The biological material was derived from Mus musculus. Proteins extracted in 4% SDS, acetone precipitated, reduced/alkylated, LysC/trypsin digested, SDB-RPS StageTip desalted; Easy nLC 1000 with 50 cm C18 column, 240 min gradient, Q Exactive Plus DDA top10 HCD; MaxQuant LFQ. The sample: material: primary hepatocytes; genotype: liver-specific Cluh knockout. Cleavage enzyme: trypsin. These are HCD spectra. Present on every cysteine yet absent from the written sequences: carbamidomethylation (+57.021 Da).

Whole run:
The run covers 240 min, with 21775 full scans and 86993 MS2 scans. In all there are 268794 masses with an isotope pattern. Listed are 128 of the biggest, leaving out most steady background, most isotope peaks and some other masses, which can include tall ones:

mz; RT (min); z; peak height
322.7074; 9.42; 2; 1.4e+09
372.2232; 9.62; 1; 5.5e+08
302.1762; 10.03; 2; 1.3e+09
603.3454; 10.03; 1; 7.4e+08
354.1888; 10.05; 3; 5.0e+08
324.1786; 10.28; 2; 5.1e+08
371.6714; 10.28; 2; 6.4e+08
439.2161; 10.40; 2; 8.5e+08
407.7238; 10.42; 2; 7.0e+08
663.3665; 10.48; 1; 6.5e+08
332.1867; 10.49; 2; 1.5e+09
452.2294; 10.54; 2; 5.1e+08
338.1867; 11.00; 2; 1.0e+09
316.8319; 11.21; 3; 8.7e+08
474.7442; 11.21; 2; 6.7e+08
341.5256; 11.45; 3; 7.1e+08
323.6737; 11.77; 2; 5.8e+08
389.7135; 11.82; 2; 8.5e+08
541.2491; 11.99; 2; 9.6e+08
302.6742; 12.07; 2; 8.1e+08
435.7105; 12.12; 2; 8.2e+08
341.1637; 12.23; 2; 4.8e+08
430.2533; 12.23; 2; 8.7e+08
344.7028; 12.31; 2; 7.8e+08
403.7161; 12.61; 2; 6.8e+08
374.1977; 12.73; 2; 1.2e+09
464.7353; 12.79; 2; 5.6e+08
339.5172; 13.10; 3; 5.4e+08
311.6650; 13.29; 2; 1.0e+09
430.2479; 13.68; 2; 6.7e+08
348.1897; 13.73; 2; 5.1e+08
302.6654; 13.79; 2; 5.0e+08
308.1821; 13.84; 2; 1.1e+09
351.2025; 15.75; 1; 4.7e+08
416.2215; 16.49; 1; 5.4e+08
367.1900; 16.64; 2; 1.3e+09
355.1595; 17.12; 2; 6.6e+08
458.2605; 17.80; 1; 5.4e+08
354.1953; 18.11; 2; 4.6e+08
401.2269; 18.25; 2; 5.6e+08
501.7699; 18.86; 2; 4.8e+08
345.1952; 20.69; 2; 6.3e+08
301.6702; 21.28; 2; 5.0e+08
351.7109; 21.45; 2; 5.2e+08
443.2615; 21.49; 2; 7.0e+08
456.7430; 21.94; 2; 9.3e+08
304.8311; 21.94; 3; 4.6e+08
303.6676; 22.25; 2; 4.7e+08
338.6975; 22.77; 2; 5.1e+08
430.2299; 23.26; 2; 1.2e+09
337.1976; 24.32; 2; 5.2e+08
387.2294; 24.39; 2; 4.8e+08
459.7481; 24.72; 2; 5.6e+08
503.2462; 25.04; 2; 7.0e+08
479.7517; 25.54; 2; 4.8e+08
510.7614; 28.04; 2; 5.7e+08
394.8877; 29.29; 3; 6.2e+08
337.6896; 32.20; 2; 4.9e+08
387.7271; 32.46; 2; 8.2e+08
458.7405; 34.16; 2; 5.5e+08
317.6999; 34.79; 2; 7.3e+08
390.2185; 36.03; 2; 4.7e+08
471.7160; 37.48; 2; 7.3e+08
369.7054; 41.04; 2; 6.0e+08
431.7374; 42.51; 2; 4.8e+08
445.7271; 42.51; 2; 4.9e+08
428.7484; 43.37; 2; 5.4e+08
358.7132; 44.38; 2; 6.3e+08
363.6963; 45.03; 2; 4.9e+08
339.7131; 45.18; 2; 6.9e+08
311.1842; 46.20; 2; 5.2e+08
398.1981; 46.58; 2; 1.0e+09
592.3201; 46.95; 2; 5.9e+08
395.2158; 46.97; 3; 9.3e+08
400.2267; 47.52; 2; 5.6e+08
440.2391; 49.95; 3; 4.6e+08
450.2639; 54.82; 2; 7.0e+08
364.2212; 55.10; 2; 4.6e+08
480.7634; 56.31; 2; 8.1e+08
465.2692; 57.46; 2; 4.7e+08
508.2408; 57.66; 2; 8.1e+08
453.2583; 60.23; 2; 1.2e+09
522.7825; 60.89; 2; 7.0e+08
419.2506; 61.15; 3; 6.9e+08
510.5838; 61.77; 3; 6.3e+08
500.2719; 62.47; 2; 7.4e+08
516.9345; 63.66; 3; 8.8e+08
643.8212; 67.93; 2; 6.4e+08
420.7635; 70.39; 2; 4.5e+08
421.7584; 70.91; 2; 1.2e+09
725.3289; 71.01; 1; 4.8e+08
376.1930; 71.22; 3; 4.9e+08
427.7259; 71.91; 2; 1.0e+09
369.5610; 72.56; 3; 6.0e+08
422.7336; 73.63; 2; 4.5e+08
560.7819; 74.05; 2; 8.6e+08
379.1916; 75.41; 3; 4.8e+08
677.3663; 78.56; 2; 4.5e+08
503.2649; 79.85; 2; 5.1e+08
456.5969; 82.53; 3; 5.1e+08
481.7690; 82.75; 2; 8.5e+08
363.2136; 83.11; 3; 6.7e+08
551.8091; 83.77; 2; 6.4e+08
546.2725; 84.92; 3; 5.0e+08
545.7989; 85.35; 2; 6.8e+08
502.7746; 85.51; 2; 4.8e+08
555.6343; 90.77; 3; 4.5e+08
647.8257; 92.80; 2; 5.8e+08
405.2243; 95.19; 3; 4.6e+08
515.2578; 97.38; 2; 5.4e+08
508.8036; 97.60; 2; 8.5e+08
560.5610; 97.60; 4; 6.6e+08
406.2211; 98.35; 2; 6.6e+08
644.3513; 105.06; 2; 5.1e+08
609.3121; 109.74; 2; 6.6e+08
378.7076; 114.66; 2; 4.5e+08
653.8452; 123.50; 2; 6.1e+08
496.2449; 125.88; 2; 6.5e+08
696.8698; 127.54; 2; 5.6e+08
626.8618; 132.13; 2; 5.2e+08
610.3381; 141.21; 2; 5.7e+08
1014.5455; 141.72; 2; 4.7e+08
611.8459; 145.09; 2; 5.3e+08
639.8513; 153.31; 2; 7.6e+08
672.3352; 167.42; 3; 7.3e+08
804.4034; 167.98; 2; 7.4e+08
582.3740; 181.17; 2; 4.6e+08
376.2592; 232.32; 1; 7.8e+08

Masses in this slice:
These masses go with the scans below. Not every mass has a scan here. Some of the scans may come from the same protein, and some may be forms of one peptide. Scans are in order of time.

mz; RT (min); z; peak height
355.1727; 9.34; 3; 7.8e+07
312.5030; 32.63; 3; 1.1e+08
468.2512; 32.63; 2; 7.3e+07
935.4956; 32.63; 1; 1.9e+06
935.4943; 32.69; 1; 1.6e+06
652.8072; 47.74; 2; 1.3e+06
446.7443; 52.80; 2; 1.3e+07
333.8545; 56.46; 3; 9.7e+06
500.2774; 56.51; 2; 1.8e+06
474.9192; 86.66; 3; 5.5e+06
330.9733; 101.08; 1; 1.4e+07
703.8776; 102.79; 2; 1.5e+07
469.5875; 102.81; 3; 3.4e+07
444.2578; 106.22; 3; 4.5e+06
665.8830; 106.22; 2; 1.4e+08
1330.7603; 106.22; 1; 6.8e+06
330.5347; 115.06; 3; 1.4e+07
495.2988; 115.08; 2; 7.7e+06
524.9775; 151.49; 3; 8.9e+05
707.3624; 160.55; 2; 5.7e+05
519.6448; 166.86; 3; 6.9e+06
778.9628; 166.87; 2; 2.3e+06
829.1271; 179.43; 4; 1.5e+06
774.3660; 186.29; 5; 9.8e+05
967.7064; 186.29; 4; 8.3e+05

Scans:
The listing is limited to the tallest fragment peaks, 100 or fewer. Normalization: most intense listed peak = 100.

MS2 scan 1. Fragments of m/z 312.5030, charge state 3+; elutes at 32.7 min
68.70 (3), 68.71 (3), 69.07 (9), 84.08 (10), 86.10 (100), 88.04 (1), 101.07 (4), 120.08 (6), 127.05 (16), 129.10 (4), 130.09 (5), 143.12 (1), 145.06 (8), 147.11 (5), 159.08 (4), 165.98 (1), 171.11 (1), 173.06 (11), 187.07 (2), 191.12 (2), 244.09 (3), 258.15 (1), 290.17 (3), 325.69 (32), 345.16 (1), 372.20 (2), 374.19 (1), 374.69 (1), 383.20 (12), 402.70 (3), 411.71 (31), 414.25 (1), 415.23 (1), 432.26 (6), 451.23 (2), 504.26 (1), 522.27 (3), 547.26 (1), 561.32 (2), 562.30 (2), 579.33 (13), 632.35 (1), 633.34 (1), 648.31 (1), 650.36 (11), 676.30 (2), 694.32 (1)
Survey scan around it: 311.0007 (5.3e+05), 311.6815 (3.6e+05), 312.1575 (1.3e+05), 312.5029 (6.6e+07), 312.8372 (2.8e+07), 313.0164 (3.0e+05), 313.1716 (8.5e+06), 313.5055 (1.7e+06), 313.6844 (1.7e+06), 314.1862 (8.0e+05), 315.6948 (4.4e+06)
Fragment assignments:
Imm-K-NH3 84.08
Imm-L/I 86.10
Imm-D 88.04
Imm-F 120.08
y1-H2O+ 129.10
y1-NH3+ 130.09
a2+ 143.12
int GD-CO 145.06
y1+ 147.11
int DA-CO 159.08
b2+ 171.11
int GD 173.06
int DA 187.07
int GDA 244.09
a3+ 258.15
y4++ 290.17
y5++ 325.69
y6-H2O++ 374.19
y6-NH3++ 374.69
y6++ 383.20
y7-H2O++ 402.70
y7++ 411.71
y3-H2O+ 414.25
y3-NH3+ 415.23
y3+ 432.26
int AFRE 504.26
y4-H2O+ 561.32
y4-NH3+ 562.30
y4+ 579.33
y5-H2O+ 632.35
y5-NH3+ 633.34
y5+ 650.36
Peptide: IGDAFREK
Reliability: 0.99
Also possible: -

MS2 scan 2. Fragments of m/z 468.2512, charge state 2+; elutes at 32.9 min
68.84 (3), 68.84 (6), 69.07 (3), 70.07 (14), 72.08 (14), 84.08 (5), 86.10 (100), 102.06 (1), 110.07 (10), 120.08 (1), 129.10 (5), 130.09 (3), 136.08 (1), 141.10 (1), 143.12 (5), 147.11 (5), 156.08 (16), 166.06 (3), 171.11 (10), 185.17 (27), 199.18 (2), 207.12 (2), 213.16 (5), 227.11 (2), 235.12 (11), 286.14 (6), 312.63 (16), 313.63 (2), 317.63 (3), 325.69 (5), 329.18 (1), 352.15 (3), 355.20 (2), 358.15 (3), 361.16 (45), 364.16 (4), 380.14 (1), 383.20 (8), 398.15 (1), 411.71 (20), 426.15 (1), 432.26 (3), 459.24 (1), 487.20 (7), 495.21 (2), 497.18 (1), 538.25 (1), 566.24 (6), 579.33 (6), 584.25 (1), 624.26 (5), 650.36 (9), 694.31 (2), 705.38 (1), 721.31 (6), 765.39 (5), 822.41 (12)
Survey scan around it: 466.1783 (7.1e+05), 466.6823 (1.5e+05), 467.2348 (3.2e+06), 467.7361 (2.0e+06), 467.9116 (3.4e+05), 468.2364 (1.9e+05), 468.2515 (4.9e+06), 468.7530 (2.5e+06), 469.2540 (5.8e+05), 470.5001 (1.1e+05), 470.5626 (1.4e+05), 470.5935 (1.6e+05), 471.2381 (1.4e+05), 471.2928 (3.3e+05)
The same neutral mass as scan 1, at another charge and at about the same time. The peaks in common include that scan's b2+, y1+, y3+, y4+, y5+, y5++, y6++ and y7++.
Fragment assignments:
Imm-K-NH3 84.08
Imm-L/I 86.10
Imm-E 102.06
Imm-F 120.08
y1-H2O+ 129.10
y1-NH3+ 130.09
a2+ 143.12
y1+ 147.11
b2+ 171.11
b3+ 286.14
y5++ 325.69
y6++ 383.20
y7++ 411.71
y3+ 432.26
parent-H2O++ 459.24
y4+ 579.33
y5+ 650.36
y6+ 765.39
y7+ 822.41
Peptide: IGDAFREK
Reliability: 0.99
Also possible: -

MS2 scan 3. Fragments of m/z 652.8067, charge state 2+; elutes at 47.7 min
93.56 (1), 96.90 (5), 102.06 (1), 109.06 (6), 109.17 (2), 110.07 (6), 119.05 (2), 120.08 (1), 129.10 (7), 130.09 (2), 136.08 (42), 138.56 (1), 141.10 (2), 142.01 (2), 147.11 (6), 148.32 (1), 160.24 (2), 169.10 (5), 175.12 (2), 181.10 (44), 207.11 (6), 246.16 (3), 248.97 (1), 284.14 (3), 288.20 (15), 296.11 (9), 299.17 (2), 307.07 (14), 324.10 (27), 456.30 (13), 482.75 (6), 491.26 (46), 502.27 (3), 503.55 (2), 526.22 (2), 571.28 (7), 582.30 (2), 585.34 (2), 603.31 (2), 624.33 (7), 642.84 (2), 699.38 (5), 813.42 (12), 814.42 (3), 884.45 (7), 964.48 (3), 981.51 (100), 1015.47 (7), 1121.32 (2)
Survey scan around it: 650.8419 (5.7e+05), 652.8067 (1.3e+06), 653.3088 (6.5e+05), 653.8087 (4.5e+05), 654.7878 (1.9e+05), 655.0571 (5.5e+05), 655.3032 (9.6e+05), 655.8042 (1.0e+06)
Fragment assignments:
Imm-E 102.06
Imm-Y 136.08
int PA-CO 141.10
int PA 169.10
y1+ 175.12
y2+ 246.16
a2+ 296.11
b2+ 324.10
y4+ 456.30
y9-NH3++ 482.75
y9++ 491.26
int PANNE 526.22
y10++ 571.28
y5+ 585.34
y6+ 699.38
y7+ 813.42
y8+ 884.45
y9-NH3+ 964.48
y9+ 981.51
Peptide: YCPANNEPIAR
Reliability: 0.99
Also possible: -

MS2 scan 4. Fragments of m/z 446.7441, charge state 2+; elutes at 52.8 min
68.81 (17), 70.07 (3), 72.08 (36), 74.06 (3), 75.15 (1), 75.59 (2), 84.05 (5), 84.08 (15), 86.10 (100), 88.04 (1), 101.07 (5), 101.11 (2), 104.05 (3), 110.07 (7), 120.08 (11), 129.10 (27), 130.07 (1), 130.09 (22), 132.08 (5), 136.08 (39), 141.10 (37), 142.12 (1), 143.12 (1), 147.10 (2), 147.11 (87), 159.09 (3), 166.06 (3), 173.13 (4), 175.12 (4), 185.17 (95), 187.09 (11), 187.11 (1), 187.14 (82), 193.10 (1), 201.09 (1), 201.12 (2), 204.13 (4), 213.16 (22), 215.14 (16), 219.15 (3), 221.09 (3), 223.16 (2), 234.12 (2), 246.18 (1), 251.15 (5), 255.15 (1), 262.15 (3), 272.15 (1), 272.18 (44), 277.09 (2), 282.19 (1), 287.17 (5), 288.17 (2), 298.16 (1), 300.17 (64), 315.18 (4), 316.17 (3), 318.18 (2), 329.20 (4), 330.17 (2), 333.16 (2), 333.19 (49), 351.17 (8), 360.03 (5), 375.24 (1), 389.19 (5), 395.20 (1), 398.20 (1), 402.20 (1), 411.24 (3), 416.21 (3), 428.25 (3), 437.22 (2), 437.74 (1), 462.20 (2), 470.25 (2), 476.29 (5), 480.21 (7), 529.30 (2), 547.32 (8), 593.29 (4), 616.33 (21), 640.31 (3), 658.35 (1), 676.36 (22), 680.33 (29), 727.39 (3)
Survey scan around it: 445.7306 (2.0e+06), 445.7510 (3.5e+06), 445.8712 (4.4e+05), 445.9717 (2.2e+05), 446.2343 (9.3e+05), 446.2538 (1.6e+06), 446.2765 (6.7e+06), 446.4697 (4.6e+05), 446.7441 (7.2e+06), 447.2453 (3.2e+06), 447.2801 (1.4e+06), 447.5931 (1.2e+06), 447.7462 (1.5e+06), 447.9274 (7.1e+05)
Fragment assignments:
Imm-V 72.08
Imm-E-H2O 84.05
Imm-K-NH3 84.08
Imm-L/I 86.10
Imm-K 101.11
Imm-M 104.05
y1-H2O+ 129.10
y1-NH3+ 130.09
y1+ 147.11
int SL-CO 173.13
a2+ 185.17
y2-NH3+ 187.11
int SL 201.12
y2+ 204.13
b2+ 213.16
int EM(ox) 277.09
b3-H2O+ 282.19
y3-CH4SO+ 287.17
int SLE 330.17
y3-H2O+ 333.16
y3+ 351.17
y4-CH4SO+ 416.21
parent-H2O++ 437.74
y4-H2O+ 462.20
y4+ 480.21
y5+ 593.29
y6-CH4SO+ 616.33
y6+ 680.33
Peptide: LVSLEM(ox)GK
Reliability: 0.99
Also possible: -

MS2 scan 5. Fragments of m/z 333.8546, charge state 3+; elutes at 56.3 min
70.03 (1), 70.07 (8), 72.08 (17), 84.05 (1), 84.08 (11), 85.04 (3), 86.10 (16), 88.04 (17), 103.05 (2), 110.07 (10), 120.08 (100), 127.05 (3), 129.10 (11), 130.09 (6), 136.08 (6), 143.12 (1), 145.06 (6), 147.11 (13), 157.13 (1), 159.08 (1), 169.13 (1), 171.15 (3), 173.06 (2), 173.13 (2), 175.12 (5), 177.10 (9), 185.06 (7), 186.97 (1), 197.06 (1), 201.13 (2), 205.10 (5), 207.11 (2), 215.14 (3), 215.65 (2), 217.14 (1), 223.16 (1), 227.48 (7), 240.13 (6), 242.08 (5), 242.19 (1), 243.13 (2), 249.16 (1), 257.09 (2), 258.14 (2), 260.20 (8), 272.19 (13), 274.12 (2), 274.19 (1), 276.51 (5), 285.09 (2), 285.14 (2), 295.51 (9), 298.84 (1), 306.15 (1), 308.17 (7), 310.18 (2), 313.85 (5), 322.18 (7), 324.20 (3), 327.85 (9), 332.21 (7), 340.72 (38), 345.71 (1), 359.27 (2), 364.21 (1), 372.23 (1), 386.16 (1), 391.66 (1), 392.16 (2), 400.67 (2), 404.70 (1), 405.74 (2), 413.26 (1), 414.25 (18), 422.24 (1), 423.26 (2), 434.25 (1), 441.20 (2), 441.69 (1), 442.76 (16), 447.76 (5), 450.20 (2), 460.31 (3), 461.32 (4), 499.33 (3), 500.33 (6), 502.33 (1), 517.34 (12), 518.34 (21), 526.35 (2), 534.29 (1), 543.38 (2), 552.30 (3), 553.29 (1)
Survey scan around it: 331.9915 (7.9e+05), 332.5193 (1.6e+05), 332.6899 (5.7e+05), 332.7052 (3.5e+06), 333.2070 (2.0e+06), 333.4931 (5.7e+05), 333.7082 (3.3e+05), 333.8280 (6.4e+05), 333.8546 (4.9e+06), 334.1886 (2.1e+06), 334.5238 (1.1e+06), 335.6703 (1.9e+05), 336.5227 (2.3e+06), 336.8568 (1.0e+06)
Fragment assignments:
Imm-V 72.08
Imm-L/I 86.10
a1+ 88.04
Imm-H 110.07
Imm-F 120.08
a2+ 145.06
b2+ 173.06
y1+ 175.12
int GF-CO 177.10
int GF 205.10
y3++ 215.65
y5+++ 227.48
y4++ 272.19
y2+ 274.19
y6+++ 276.51
int FH 285.14
y7+++ 295.51
parent-H2O+++ 327.85
y5-NH3++ 332.21
y5++ 340.72
y6-NH3++ 405.74
y3-NH3+ 413.26
y6++ 414.25
y7-NH3++ 434.25
y7++ 442.76
y4-NH3+ 526.35
y4+ 543.38
Peptide: DGFHIRVR
Reliability: 0.99
Also possible: -

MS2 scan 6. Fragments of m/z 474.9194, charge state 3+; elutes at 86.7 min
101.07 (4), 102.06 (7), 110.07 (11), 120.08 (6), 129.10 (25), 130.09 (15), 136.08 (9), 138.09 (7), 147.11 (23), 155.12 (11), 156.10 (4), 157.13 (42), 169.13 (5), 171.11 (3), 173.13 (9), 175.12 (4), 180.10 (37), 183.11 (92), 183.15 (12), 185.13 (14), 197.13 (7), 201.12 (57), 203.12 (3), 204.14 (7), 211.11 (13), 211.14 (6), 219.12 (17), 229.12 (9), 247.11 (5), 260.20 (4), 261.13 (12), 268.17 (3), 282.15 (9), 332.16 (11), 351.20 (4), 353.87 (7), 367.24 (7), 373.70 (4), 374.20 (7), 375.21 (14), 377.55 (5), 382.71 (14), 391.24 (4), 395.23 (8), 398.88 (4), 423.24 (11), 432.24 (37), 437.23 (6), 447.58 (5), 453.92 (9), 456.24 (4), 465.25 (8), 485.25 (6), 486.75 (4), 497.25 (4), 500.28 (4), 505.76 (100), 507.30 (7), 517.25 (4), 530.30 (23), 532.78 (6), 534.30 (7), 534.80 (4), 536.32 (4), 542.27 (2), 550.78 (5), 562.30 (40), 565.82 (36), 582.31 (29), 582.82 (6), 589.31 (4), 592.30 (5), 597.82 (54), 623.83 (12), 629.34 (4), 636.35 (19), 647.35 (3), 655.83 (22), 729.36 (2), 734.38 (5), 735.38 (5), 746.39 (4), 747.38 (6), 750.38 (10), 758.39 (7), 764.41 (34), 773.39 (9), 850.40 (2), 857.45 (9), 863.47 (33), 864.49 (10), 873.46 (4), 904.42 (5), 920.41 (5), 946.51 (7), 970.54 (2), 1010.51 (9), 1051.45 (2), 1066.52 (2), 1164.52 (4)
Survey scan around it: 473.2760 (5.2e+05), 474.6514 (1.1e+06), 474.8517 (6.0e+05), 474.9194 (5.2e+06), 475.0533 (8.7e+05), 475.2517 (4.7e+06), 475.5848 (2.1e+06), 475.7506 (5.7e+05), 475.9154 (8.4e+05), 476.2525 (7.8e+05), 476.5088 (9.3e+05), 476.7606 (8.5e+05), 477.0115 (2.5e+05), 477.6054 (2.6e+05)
Fragment assignments:
Imm-Q 101.07
a1+ 102.06
Imm-F 120.08
y1-H2O+ 129.10
y1-NH3+ 130.09
y1+ 147.11
int AL-CO 157.13
int VA 171.11
int AL 185.13
a2+ 201.12
y2+ 204.14
b2-H2O+ 211.11
int M(ox)V-CO 219.12
b2+ 229.12
int M(ox)V 247.11
int LM(ox) 261.13
b3-H2O+ 282.15
int ALM(ox) 332.16
y3+ 351.20
y6-H2O++ 373.70
y6-NH3++ 374.20
y9+++ 375.21
y6++ 382.71
b4-H2O+ 395.23
y10+++ 398.88
y7-H2O++ 423.24
y7++ 432.24
y8-NH3++ 497.25
y8++ 505.76
y4+ 507.30
y9-CH4SO++ 530.30
b5-H2O+ 542.27
y9++ 562.30
y10-CH4SO++ 565.82
y10-NH3++ 589.31
y10++ 597.82
y5+ 636.35
y11++ 647.35
y6-H2O+ 746.39
y6-NH3+ 747.38
y6+ 764.41
y7+ 863.47
y8-CH4SO+ 946.51
y8+ 1010.51
Peptide: EVALM(ox)VQERFGK
Reliability: 0.99
Also possible: -
Probably co-isolated: TRLEAYHTQTTPLVEYYRK [z=5] - b4+ 500.28, y4+ 629.34, b6+ 734.38, y5+ 758.39, y6+ 857.45, y7+ 970.54

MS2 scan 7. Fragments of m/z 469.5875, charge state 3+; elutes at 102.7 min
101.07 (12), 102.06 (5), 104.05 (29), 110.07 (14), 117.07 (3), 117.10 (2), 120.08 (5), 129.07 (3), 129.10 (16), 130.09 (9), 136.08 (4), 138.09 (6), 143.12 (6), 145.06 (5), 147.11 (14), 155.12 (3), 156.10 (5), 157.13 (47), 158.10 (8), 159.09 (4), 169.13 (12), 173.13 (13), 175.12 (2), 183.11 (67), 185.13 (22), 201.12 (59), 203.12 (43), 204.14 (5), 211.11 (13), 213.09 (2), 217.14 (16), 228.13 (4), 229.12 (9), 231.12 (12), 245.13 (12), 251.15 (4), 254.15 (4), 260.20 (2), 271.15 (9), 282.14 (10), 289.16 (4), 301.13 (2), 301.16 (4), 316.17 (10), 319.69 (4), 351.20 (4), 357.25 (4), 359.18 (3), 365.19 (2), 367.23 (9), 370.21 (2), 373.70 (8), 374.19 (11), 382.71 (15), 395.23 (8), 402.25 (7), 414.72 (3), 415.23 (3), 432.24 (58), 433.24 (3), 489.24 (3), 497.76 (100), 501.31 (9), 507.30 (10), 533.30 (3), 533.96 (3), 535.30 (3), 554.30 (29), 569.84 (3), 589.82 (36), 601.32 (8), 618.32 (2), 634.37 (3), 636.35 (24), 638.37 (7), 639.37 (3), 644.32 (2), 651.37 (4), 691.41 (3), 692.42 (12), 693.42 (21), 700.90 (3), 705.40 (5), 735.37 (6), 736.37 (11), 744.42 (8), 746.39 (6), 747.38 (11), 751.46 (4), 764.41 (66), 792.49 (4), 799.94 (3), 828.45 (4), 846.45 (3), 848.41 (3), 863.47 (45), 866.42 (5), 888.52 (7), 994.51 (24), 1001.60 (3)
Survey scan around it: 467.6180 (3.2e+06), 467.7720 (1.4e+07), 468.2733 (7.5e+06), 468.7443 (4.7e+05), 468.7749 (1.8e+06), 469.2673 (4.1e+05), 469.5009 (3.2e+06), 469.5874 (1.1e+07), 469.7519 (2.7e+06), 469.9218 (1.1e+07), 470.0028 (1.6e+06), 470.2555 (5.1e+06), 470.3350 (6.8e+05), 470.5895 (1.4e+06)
Compared with scan 6, this peptide measures about 16.00 Da lighter. The peaks in common include that scan's y2+, y3+, y4+, y5+, y6+, y6++, y7+ and y7++. Moved by the same mass, divided by the ion's charge: that scan's y8+ to 994.51, y8++ to 497.76, y9++ to 554.30, y10++ to 589.82.
Fragment assignments:
Imm-Q 101.07
a1+ 102.06
Imm-M 104.05
Imm-F 120.08
y1-H2O+ 129.10
y1-NH3+ 130.09
y1+ 147.11
int AL-CO 157.13
int AL 185.13
a2+ 201.12
int MV-CO 203.12
y2+ 204.14
b2-H2O+ 211.11
int LM-CO 217.14
int VQ 228.13
b2+ 229.12
int MV 231.12
int LM 245.13
b3-H2O+ 282.14
int ALM 316.17
y3+ 351.20
int MVQ 359.18
y6-H2O++ 373.70
y6-NH3++ 374.19
y6++ 382.71
b4-H2O+ 395.23
y7++ 432.24
y8-NH3++ 489.24
y8++ 497.76
y4+ 507.30
y9++ 554.30
y10++ 589.82
y5+ 636.35
y6-H2O+ 746.39
y6-NH3+ 747.38
y6+ 764.41
y7-NH3+ 846.45
y7+ 863.47
y8+ 994.51
Peptide: EVALMVQERFGK
Reliability: 0.99
Also possible: -
Probably co-isolated: MGAQSVYHLHIHVLGGR [z=4] - y1+ 175.12, y3+ 289.16, y4+ 402.25, y5+ 501.31, y6+ 638.37, y7+ 751.46, y8+ 888.52, y9+ 1001.60

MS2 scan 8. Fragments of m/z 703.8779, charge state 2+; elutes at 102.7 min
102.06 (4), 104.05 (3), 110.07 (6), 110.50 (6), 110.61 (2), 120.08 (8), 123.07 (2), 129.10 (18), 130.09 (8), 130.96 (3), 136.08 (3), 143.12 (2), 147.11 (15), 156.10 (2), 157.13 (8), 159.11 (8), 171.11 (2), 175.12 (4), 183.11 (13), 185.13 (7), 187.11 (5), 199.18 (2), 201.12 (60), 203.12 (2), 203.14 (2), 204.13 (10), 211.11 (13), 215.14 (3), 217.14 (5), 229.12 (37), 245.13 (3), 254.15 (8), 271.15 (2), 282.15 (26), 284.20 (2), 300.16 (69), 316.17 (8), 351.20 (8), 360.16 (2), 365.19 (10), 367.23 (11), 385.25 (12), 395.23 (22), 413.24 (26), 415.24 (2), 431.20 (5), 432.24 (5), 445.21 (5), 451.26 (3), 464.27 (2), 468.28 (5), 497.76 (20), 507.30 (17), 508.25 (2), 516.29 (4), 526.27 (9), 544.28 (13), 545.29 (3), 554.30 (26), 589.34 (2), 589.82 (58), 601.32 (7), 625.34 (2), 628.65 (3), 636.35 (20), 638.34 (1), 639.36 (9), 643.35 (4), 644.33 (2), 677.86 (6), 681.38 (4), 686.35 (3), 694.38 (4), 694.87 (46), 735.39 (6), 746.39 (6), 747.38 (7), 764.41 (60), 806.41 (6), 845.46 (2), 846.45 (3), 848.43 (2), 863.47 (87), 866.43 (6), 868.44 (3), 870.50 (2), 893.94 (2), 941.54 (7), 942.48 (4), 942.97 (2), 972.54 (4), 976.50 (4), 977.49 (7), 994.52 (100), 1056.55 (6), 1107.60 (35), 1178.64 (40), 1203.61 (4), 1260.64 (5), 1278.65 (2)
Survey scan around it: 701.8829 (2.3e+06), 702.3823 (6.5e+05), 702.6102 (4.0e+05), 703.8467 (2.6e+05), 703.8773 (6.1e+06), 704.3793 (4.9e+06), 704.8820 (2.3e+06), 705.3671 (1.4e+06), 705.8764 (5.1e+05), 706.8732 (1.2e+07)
The same neutral mass as scan 7, at another charge and at about the same time. Shared peaks include that scan's y5+, y6+, y7+, y7++, y8+, y8++, y9++ and y10++.
Fragment assignments:
a1+ 102.06
Imm-M 104.05
Imm-F 120.08
y1-H2O+ 129.10
y1-NH3+ 130.09
int VA-CO 143.12
y1+ 147.11
int AL-CO 157.13
int VA 171.11
int AL 185.13
y2-NH3+ 187.11
a2+ 201.12
y2+ 204.13
b2-H2O+ 211.11
int LM-CO 217.14
b2+ 229.12
int LM 245.13
b3-H2O+ 282.15
int VAL 284.20
b3+ 300.16
int ALM 316.17
y3+ 351.20
a4+ 385.25
b4-H2O+ 395.23
b4+ 413.24
int VALM 415.24
y7++ 432.24
y8++ 497.76
y4+ 507.30
b5-H2O+ 526.27
b5+ 544.28
y9++ 554.30
y10++ 589.82
b6-H2O+ 625.34
y5+ 636.35
y11++ 639.36
b6+ 643.35
parent-H2O++ 694.87
y6-H2O+ 746.39
y6-NH3+ 747.38
y6+ 764.41
y7-H2O+ 845.46
y7-NH3+ 846.45
y7+ 863.47
y8-H2O+ 976.50
y8-NH3+ 977.49
y8+ 994.52
b9+ 1056.55
y9+ 1107.60
y10+ 1178.64
b10+ 1203.61
b11+ 1260.64
Peptide: EVALMVQERFGK
Reliability: 0.99
Also possible: -

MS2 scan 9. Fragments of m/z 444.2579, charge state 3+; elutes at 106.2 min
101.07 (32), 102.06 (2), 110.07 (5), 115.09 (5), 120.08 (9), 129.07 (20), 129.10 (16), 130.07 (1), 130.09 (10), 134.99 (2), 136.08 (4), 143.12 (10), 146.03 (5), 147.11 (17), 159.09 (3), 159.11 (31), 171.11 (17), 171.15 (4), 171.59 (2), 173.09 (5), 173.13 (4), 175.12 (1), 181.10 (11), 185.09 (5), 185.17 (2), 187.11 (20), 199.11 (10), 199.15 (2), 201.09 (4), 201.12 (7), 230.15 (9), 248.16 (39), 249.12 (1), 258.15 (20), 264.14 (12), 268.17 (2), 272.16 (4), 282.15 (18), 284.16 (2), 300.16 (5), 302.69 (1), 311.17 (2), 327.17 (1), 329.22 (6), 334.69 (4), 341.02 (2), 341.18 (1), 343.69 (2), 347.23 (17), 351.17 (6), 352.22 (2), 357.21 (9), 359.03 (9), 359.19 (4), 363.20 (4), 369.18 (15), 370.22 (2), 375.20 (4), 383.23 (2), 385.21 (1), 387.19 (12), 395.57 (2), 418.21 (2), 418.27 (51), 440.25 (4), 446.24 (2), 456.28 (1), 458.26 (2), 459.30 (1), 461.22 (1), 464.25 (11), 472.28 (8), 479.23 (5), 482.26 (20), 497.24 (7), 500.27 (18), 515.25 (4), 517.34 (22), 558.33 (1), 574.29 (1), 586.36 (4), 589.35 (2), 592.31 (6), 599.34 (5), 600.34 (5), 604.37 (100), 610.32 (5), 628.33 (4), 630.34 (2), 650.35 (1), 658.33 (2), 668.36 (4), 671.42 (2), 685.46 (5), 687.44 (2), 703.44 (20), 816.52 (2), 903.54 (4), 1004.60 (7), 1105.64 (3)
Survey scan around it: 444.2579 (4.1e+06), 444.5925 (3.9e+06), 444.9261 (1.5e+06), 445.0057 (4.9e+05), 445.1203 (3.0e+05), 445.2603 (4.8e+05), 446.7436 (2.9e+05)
Fragment assignments:
a2+ 101.07
b2+ 129.07
y1-H2O+ 129.10
y1-NH3+ 130.09
int VA-CO 143.12
y1+ 147.11
int VS-CO 159.11
int VA 171.11
int PT-H2O 181.10
int VS 187.11
int PT 199.11
y4-NH3++ 201.12
y2-H2O+ 230.15
y2+ 248.16
int SVA 258.15
int AVT 272.16
int PTT-H2O 282.15
int PTT 300.16
y6++ 302.69
b4+ 327.17
y3-H2O+ 329.22
y3+ 347.23
y7++ 352.22
int VSVA 357.21
int PTTS 387.19
y4+ 418.27
b6-H2O+ 497.24
int PTTSL 500.27
b6+ 515.25
y5+ 517.34
y6-H2O+ 586.36
int PTTSLV 599.34
a7+ 600.34
y6+ 604.37
b7-H2O+ 610.32
b7+ 628.33
y7+ 703.44
y8+ 816.52
y9+ 903.54
y10+ 1004.60
Peptide: GAPTTSLVSVAVTK
Reliability: 0.99
Also possible: -

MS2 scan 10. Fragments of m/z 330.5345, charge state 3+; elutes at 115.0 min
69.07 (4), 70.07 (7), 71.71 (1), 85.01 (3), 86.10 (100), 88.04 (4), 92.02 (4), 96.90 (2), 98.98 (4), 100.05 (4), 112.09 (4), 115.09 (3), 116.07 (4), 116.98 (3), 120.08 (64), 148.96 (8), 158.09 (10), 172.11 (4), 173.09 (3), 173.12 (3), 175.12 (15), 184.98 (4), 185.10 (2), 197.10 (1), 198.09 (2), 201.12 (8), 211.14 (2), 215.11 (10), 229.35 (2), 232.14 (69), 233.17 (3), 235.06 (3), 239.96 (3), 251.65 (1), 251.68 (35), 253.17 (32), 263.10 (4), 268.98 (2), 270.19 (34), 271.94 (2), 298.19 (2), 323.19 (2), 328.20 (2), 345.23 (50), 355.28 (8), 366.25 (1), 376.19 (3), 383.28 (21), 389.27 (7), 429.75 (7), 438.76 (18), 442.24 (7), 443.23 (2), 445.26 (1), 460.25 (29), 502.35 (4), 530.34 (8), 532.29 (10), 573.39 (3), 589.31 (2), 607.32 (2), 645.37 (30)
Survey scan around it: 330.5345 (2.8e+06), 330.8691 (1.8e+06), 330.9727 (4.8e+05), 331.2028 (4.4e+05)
Fragment assignments:
Imm-L/I 86.10
Imm-D 88.04
Imm-R-NH3 112.09
Imm-F 120.08
y1-NH3+ 158.09
y3++ 173.12
y1+ 175.12
y2-NH3+ 215.11
y2+ 232.14
b2-NH3+ 253.17
int FD 263.10
b2+ 270.19
b5++ 323.19
y3-NH3+ 328.20
y3+ 345.23
a3+ 355.28
b3-NH3+ 366.25
int IFD 376.19
b3+ 383.28
y7-H2O++ 429.75
y7++ 438.76
y4-H2O+ 442.24
y4+ 460.25
a4+ 502.35
b4+ 530.34
int RIFD 532.29
y5-H2O+ 589.31
y5+ 607.32
b5+ 645.37
Peptide: IRIFDLGR
Reliability: 0.99
Also possible: -

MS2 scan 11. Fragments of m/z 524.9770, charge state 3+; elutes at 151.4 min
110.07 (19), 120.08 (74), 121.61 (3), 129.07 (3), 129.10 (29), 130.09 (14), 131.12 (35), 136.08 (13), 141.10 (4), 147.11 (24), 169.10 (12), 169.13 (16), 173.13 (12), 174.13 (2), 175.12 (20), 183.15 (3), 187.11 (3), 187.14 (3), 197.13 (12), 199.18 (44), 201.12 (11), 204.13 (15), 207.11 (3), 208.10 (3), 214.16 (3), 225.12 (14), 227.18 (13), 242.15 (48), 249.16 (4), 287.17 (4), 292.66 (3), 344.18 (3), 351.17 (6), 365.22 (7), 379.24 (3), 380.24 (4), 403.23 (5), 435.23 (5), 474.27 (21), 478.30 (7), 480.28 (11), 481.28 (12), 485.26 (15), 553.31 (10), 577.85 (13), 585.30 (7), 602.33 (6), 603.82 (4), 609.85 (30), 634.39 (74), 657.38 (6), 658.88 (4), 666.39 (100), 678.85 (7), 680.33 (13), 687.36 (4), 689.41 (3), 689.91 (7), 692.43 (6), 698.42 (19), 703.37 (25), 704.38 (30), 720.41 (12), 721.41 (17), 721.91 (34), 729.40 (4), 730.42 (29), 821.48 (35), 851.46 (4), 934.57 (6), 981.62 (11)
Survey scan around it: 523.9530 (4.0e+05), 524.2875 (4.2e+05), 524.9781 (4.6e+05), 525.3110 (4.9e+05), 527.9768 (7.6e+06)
Relative to scan 4, this peptide measures about 680.44 Da heavier. Recurring here: that scan's y1+, y2+, y3+ and y6+.
Fragment assignments:
y1-H2O+ 129.10
y1-NH3+ 130.09
y1+ 147.11
y2-NH3+ 187.11
y2+ 204.13
a2+ 214.16
b2-NH3+ 225.12
b2+ 242.15
y3-CH4SO+ 287.17
y3+ 351.17
y10++ 553.31
y11-CH4SO++ 577.85
y11++ 609.85
y12-CH4SO++ 634.39
y12-H2O++ 657.38
y12++ 666.39
y6+ 680.33
y13-CH4SO++ 698.42
y13-H2O++ 721.41
y13-NH3++ 721.91
y13++ 730.42
Peptide: IQLLGRLVSLEM(ox)GK
Reliability: 0.99
Also possible: -

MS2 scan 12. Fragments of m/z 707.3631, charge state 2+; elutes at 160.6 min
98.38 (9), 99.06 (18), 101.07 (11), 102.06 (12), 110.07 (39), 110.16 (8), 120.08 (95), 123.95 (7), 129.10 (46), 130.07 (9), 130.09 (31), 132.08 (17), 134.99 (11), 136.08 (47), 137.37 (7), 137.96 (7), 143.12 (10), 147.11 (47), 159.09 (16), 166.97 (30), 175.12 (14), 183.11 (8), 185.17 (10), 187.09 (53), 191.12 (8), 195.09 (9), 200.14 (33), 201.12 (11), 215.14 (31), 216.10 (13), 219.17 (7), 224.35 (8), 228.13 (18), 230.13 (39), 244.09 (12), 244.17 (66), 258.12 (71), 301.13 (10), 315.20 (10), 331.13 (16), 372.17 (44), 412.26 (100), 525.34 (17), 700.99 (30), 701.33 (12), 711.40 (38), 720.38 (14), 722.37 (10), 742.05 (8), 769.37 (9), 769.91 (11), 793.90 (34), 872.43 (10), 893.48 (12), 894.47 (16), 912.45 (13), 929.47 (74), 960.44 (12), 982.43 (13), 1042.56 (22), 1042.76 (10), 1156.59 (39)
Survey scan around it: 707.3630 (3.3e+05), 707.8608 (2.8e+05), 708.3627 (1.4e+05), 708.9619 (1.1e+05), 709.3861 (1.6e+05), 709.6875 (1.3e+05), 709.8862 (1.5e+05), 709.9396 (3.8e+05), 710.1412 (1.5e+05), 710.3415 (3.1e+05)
Fragment assignments:
y1-H2O+ 129.10
y1-NH3+ 130.09
y1+ 147.11
Imm-W 159.09
int NI-CO 200.14
int NI 228.13
a2+ 230.13
y2+ 244.17
b2+ 258.12
int WN 301.13
y3+ 315.20
b3+ 372.17
y4+ 412.26
y5+ 525.34
y7+ 711.40
y8-NH3+ 912.45
y8+ 929.47
y9+ 1042.56
y10+ 1156.59
Peptide: AWNIW(diox)ADIPAPK
Reliability: 0.90
Also possible: -

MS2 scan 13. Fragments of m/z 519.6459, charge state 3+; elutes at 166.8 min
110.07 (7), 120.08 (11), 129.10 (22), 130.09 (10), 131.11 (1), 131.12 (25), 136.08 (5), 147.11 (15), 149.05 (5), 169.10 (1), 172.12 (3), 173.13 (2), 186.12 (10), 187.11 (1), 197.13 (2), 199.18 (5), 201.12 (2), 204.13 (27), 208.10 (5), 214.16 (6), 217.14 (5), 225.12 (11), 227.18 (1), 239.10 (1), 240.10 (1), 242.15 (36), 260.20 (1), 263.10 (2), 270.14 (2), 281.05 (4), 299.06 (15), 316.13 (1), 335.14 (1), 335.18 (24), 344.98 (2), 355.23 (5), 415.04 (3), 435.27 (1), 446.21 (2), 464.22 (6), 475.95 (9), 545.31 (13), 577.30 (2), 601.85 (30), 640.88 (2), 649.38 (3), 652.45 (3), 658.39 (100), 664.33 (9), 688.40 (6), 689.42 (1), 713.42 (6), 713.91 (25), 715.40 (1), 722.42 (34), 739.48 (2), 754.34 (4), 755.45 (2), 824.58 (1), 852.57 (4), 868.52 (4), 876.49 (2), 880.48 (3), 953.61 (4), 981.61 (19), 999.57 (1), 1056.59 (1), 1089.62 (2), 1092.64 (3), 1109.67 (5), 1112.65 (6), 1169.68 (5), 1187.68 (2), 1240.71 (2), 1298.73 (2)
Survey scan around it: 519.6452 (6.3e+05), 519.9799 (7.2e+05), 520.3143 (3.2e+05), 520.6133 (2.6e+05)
Relative to scan 11, this peptide measures about 15.99 Da lighter. Shared peaks include that scan's b2+, y1+ and y2+. Shifted by that mass, divided by the ion's charge: that scan's y3+ to 335.18, y6+ to 664.33, y10++ to 545.31, y11++ to 601.85, y12++ to 658.39.
Fragment assignments:
y1-H2O+ 129.10
y1-NH3+ 130.09
y1+ 147.11
int SL-CO 173.13
y2-H2O+ 186.12
y2-NH3+ 187.11
int LL-CO 199.18
int SL 201.12
y2+ 204.13
a2+ 214.16
b2-NH3+ 225.12
int LL 227.18
b2+ 242.15
y3+ 335.18
b3+ 355.23
y4-H2O+ 446.21
y4+ 464.22
y10++ 545.31
y5+ 577.30
y11++ 601.85
y12-H2O++ 649.38
y12++ 658.39
y6+ 664.33
y13-H2O++ 713.42
y13-NH3++ 713.91
y13++ 722.42
y8+ 876.49
Peptide: IQLLGRLVSLEMGK
Reliability: 0.99
Also possible: -

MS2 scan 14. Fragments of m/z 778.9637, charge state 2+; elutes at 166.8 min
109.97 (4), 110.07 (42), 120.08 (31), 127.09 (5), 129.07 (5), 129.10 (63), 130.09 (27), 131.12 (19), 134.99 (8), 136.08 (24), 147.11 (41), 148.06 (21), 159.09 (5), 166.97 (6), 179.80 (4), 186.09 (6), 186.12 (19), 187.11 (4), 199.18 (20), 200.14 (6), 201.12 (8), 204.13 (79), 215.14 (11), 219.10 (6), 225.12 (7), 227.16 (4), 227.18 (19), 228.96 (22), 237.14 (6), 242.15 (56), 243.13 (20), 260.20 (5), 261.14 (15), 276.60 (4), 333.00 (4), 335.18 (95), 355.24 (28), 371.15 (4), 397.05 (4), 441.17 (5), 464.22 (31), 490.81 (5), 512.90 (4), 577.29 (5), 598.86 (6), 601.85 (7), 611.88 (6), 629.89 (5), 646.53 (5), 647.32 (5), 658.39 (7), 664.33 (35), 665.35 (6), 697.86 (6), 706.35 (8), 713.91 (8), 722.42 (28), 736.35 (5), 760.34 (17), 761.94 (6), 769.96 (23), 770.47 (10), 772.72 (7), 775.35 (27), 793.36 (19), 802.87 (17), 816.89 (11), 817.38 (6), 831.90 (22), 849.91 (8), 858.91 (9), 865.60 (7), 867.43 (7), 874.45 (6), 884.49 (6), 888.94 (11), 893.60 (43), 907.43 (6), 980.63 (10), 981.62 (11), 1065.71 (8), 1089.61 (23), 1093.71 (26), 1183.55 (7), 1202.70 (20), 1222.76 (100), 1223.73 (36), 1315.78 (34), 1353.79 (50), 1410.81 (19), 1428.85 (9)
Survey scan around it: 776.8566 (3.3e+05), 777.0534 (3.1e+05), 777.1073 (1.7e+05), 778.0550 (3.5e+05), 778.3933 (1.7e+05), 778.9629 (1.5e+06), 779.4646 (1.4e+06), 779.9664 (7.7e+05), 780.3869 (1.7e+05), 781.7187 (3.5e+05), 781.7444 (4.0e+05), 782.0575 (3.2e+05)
Same neutral mass as scan 13, at another charge and at about the same time. Shared peaks include that scan's y1+, y2+, y3+, y4+, y6+, y11++, y12++ and y13++.
Fragment assignments:
y1-H2O+ 129.10
y1-NH3+ 130.09
y1+ 147.11
y2-H2O+ 186.12
y2-NH3+ 187.11
int LL-CO 199.18
int SL 201.12
y2+ 204.13
int LE-CO 215.14
b2-NH3+ 225.12
int LL 227.18
b2+ 242.15
int LE 243.13
y3+ 335.18
b3+ 355.24
y4+ 464.22
b9++ 490.81
y11++ 601.85
b11++ 611.88
y6-NH3+ 647.32
y12++ 658.39
y6+ 664.33
y13-NH3++ 713.91
y13++ 722.42
parent-H2O++ 769.96
a8+ 865.60
b8+ 893.60
b9+ 980.63
a10+ 1065.71
y10+ 1089.61
b10+ 1093.71
y11+ 1202.70
b11+ 1222.76
y12+ 1315.78
b12+ 1353.79
b13+ 1410.81
Peptide: IQLLGRLVSLEMGK
Reliability: 0.99
Also possible: -

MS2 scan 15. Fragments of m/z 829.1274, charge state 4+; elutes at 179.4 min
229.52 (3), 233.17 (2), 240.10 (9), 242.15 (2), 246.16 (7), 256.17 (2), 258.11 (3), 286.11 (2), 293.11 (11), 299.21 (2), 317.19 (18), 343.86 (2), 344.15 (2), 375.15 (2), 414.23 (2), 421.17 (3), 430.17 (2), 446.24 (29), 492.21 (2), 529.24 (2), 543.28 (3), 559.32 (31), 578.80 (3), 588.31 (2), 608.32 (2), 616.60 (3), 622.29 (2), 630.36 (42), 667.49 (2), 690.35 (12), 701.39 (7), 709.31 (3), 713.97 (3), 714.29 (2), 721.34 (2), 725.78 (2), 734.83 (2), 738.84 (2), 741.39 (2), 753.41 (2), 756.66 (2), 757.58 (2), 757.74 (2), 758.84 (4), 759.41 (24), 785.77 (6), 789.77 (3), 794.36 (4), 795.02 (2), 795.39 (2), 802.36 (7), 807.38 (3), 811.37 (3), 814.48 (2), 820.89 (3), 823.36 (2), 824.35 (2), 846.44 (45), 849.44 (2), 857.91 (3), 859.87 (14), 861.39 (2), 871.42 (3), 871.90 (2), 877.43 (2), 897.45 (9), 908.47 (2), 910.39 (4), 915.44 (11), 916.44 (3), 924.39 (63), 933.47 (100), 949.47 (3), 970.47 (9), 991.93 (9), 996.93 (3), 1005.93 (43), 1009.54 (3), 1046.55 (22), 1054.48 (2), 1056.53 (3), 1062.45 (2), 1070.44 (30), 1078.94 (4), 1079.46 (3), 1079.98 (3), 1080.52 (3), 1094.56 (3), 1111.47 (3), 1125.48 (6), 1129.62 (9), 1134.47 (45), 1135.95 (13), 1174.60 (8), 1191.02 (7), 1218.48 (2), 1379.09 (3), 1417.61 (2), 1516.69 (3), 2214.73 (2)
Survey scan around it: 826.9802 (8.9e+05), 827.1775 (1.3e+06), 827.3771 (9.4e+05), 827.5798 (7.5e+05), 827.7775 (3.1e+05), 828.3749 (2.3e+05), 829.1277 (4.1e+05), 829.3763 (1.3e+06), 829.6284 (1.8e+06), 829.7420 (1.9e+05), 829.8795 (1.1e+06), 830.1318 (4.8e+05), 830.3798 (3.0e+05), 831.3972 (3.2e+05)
Fragment assignments:
int EQ-H2O 240.10
int QL 242.15
y2+ 246.16
int EQ 258.11
int EY 293.11
b3+ 299.21
y3+ 317.19
int VDE 344.15
int SSEA 375.15
b4+ 414.23
int YEQ 421.17
y4+ 446.24
b5+ 543.28
y5+ 559.32
y11-H2O++ 578.80
b16+++ 616.60
y6+ 630.36
b6+ 690.35
b12++ 709.31
b18+++ 713.97
y7-H2O+ 741.39
b19+++ 756.66
b13++ 758.84
y7+ 759.41
b20+++ 794.36
b14++ 802.36
y28++++ 811.37
b21+++ 823.36
y8+ 846.44
b15++ 859.87
y9-H2O+ 915.44
y9-NH3+ 916.44
b16++ 924.39
y9+ 933.47
b17-H2O++ 996.93
b17++ 1005.93
y10+ 1046.55
b18++ 1070.44
b19-H2O++ 1125.48
b19++ 1134.47
y11+ 1174.60
b20++ 1191.02
b12+ 1417.61
b13+ 1516.69
Peptide: AKVDEFPLCGHM(diox)VSDEYEQLSSEALEAAR
Reliability: 0.85
Also possible: -

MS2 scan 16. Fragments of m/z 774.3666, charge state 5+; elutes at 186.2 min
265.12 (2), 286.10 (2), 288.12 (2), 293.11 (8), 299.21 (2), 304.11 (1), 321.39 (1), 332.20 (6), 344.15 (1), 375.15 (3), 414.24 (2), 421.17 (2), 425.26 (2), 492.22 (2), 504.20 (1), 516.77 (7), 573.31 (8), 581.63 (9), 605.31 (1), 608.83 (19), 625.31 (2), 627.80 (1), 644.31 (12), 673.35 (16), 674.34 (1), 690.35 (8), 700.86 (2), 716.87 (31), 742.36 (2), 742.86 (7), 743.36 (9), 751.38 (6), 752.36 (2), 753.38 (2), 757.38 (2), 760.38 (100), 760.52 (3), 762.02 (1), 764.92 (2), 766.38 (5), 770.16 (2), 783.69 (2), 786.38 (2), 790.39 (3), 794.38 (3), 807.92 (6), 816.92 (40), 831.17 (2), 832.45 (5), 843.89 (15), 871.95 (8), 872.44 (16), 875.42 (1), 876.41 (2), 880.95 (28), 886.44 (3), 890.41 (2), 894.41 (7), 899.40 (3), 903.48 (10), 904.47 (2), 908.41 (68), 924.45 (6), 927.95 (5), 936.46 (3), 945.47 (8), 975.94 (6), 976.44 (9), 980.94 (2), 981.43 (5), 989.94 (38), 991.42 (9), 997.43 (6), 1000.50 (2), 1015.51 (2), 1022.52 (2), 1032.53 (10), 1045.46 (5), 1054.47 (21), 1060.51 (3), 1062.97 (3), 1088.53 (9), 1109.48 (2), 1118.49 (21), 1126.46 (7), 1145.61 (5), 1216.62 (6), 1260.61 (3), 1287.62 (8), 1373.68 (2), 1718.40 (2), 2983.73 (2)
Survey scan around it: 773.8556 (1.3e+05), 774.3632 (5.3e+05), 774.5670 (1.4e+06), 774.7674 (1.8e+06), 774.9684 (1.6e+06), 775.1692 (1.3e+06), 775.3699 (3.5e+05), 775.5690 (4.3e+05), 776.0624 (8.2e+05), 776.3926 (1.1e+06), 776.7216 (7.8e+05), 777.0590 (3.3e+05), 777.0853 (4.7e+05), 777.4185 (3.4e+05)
Against scan 15, this peptide measures about 554.32 Da heavier. Recurring here: scan 15's b3+, b4+ and b6+.
Fragment assignments:
int EY-CO 265.12
int SSE-H2O 286.10
int SEA 288.12
int EY 293.11
b3+ 299.21
int SSE 304.11
y3+ 332.20
int SSEA 375.15
b4+ 414.24
int YEQ 421.17
y4+ 492.22
y9++ 516.77
y10++ 573.31
y5+ 605.31
y11++ 608.83
b11++ 627.80
y12++ 673.35
b6+ 690.35
y13++ 716.87
b13++ 742.86
b13++ 13C 743.36
y14-H2O++ 751.38
y14++ 760.38
b20+++ 783.69
b14++ 786.38
y15-H2O++ 807.92
y15++ 816.92
y7+ 832.45
b15++ 843.89
y16-H2O++ 871.95
y16-NH3++ 872.44
y16++ 880.95
b16-H2O++ 899.40
y8+ 903.48
b16++ 908.41
y17-H2O++ 936.46
y17++ 945.47
b17-H2O++ 980.94
b17-NH3++ 981.43
b17++ 989.94
y9-NH3+ 1015.51
y9+ 1032.53
b18-H2O++ 1045.46
b18++ 1054.47
b9+ 1060.51
b19-H2O++ 1109.48
b19++ 1118.49
y10+ 1145.61
Peptide: AKVDEFPLCGHMVSDEYEQLSSEALEAARICANK
Reliability: 0.99
Also possible: -

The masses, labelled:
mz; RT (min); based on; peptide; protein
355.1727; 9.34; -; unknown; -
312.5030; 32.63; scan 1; IGDAFREK; Aldh7a1
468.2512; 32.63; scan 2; IGDAFREK; Aldh7a1
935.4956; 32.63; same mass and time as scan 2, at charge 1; IGDAFREK; Aldh7a1
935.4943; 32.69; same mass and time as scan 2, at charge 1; IGDAFREK; Aldh7a1
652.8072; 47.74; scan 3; YCPANNEPIAR; Aldh7a1
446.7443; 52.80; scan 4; LVSLEM(ox)GK; Aldh7a1
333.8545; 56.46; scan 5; DGFHIRVR; Rpl10 (or a close relative)
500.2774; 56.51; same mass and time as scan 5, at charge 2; DGFHIRVR; Rpl10 (or a close relative)
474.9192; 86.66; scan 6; EVALM(ox)VQERFGK; Aldh7a1
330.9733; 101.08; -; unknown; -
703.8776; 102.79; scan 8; EVALMVQERFGK; Aldh7a1
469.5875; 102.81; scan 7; EVALMVQERFGK; Aldh7a1
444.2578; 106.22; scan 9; GAPTTSLVSVAVTK; Aldh7a1
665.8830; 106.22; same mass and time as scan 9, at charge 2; GAPTTSLVSVAVTK; Aldh7a1
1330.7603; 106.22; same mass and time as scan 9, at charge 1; GAPTTSLVSVAVTK; Aldh7a1
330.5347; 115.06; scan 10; IRIFDLGR; Rpl10 (or a close relative)
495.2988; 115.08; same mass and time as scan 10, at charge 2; IRIFDLGR; Rpl10 (or a close relative)
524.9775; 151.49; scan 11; IQLLGRLVSLEM(ox)GK; Aldh7a1
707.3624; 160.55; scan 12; AWNIW(diox)ADIPAPK; Aldh7a1
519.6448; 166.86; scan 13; IQLLGRLVSLEMGK; Aldh7a1
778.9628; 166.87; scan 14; IQLLGRLVSLEMGK; Aldh7a1
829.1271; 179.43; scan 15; AKVDEFPLCGHM(diox)VSDEYEQLSSEALEAAR; Rpl10 (or a close relative)
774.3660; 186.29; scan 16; AKVDEFPLCGHMVSDEYEQLSSEALEAARICANK; Rpl10 (or a close relative)
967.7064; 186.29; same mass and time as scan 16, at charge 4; AKVDEFPLCGHMVSDEYEQLSSEALEAARICANK; Rpl10 (or a close relative)

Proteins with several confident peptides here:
- Scans 1, 2, 3, 4, 6, 7, 8, 9, 11, 12, 13 and 14: 7 peptides of Alpha-aminoadipic semialdehyde dehydrogenase (Aldh7a1, Q9DBF1). These scans cover residues 69-79, 98-109, 117-138, 219-232 and 281-292 of its 539 residues.
- Scans 5, 10, 15 and 16: 4 peptides of Large ribosomal subunit protein uL16 (Rpl10, Q6ZWV3). These scans cover residues 31-38, 41-74 and 83-90 of its 214 residues. Each could also come from a close relative.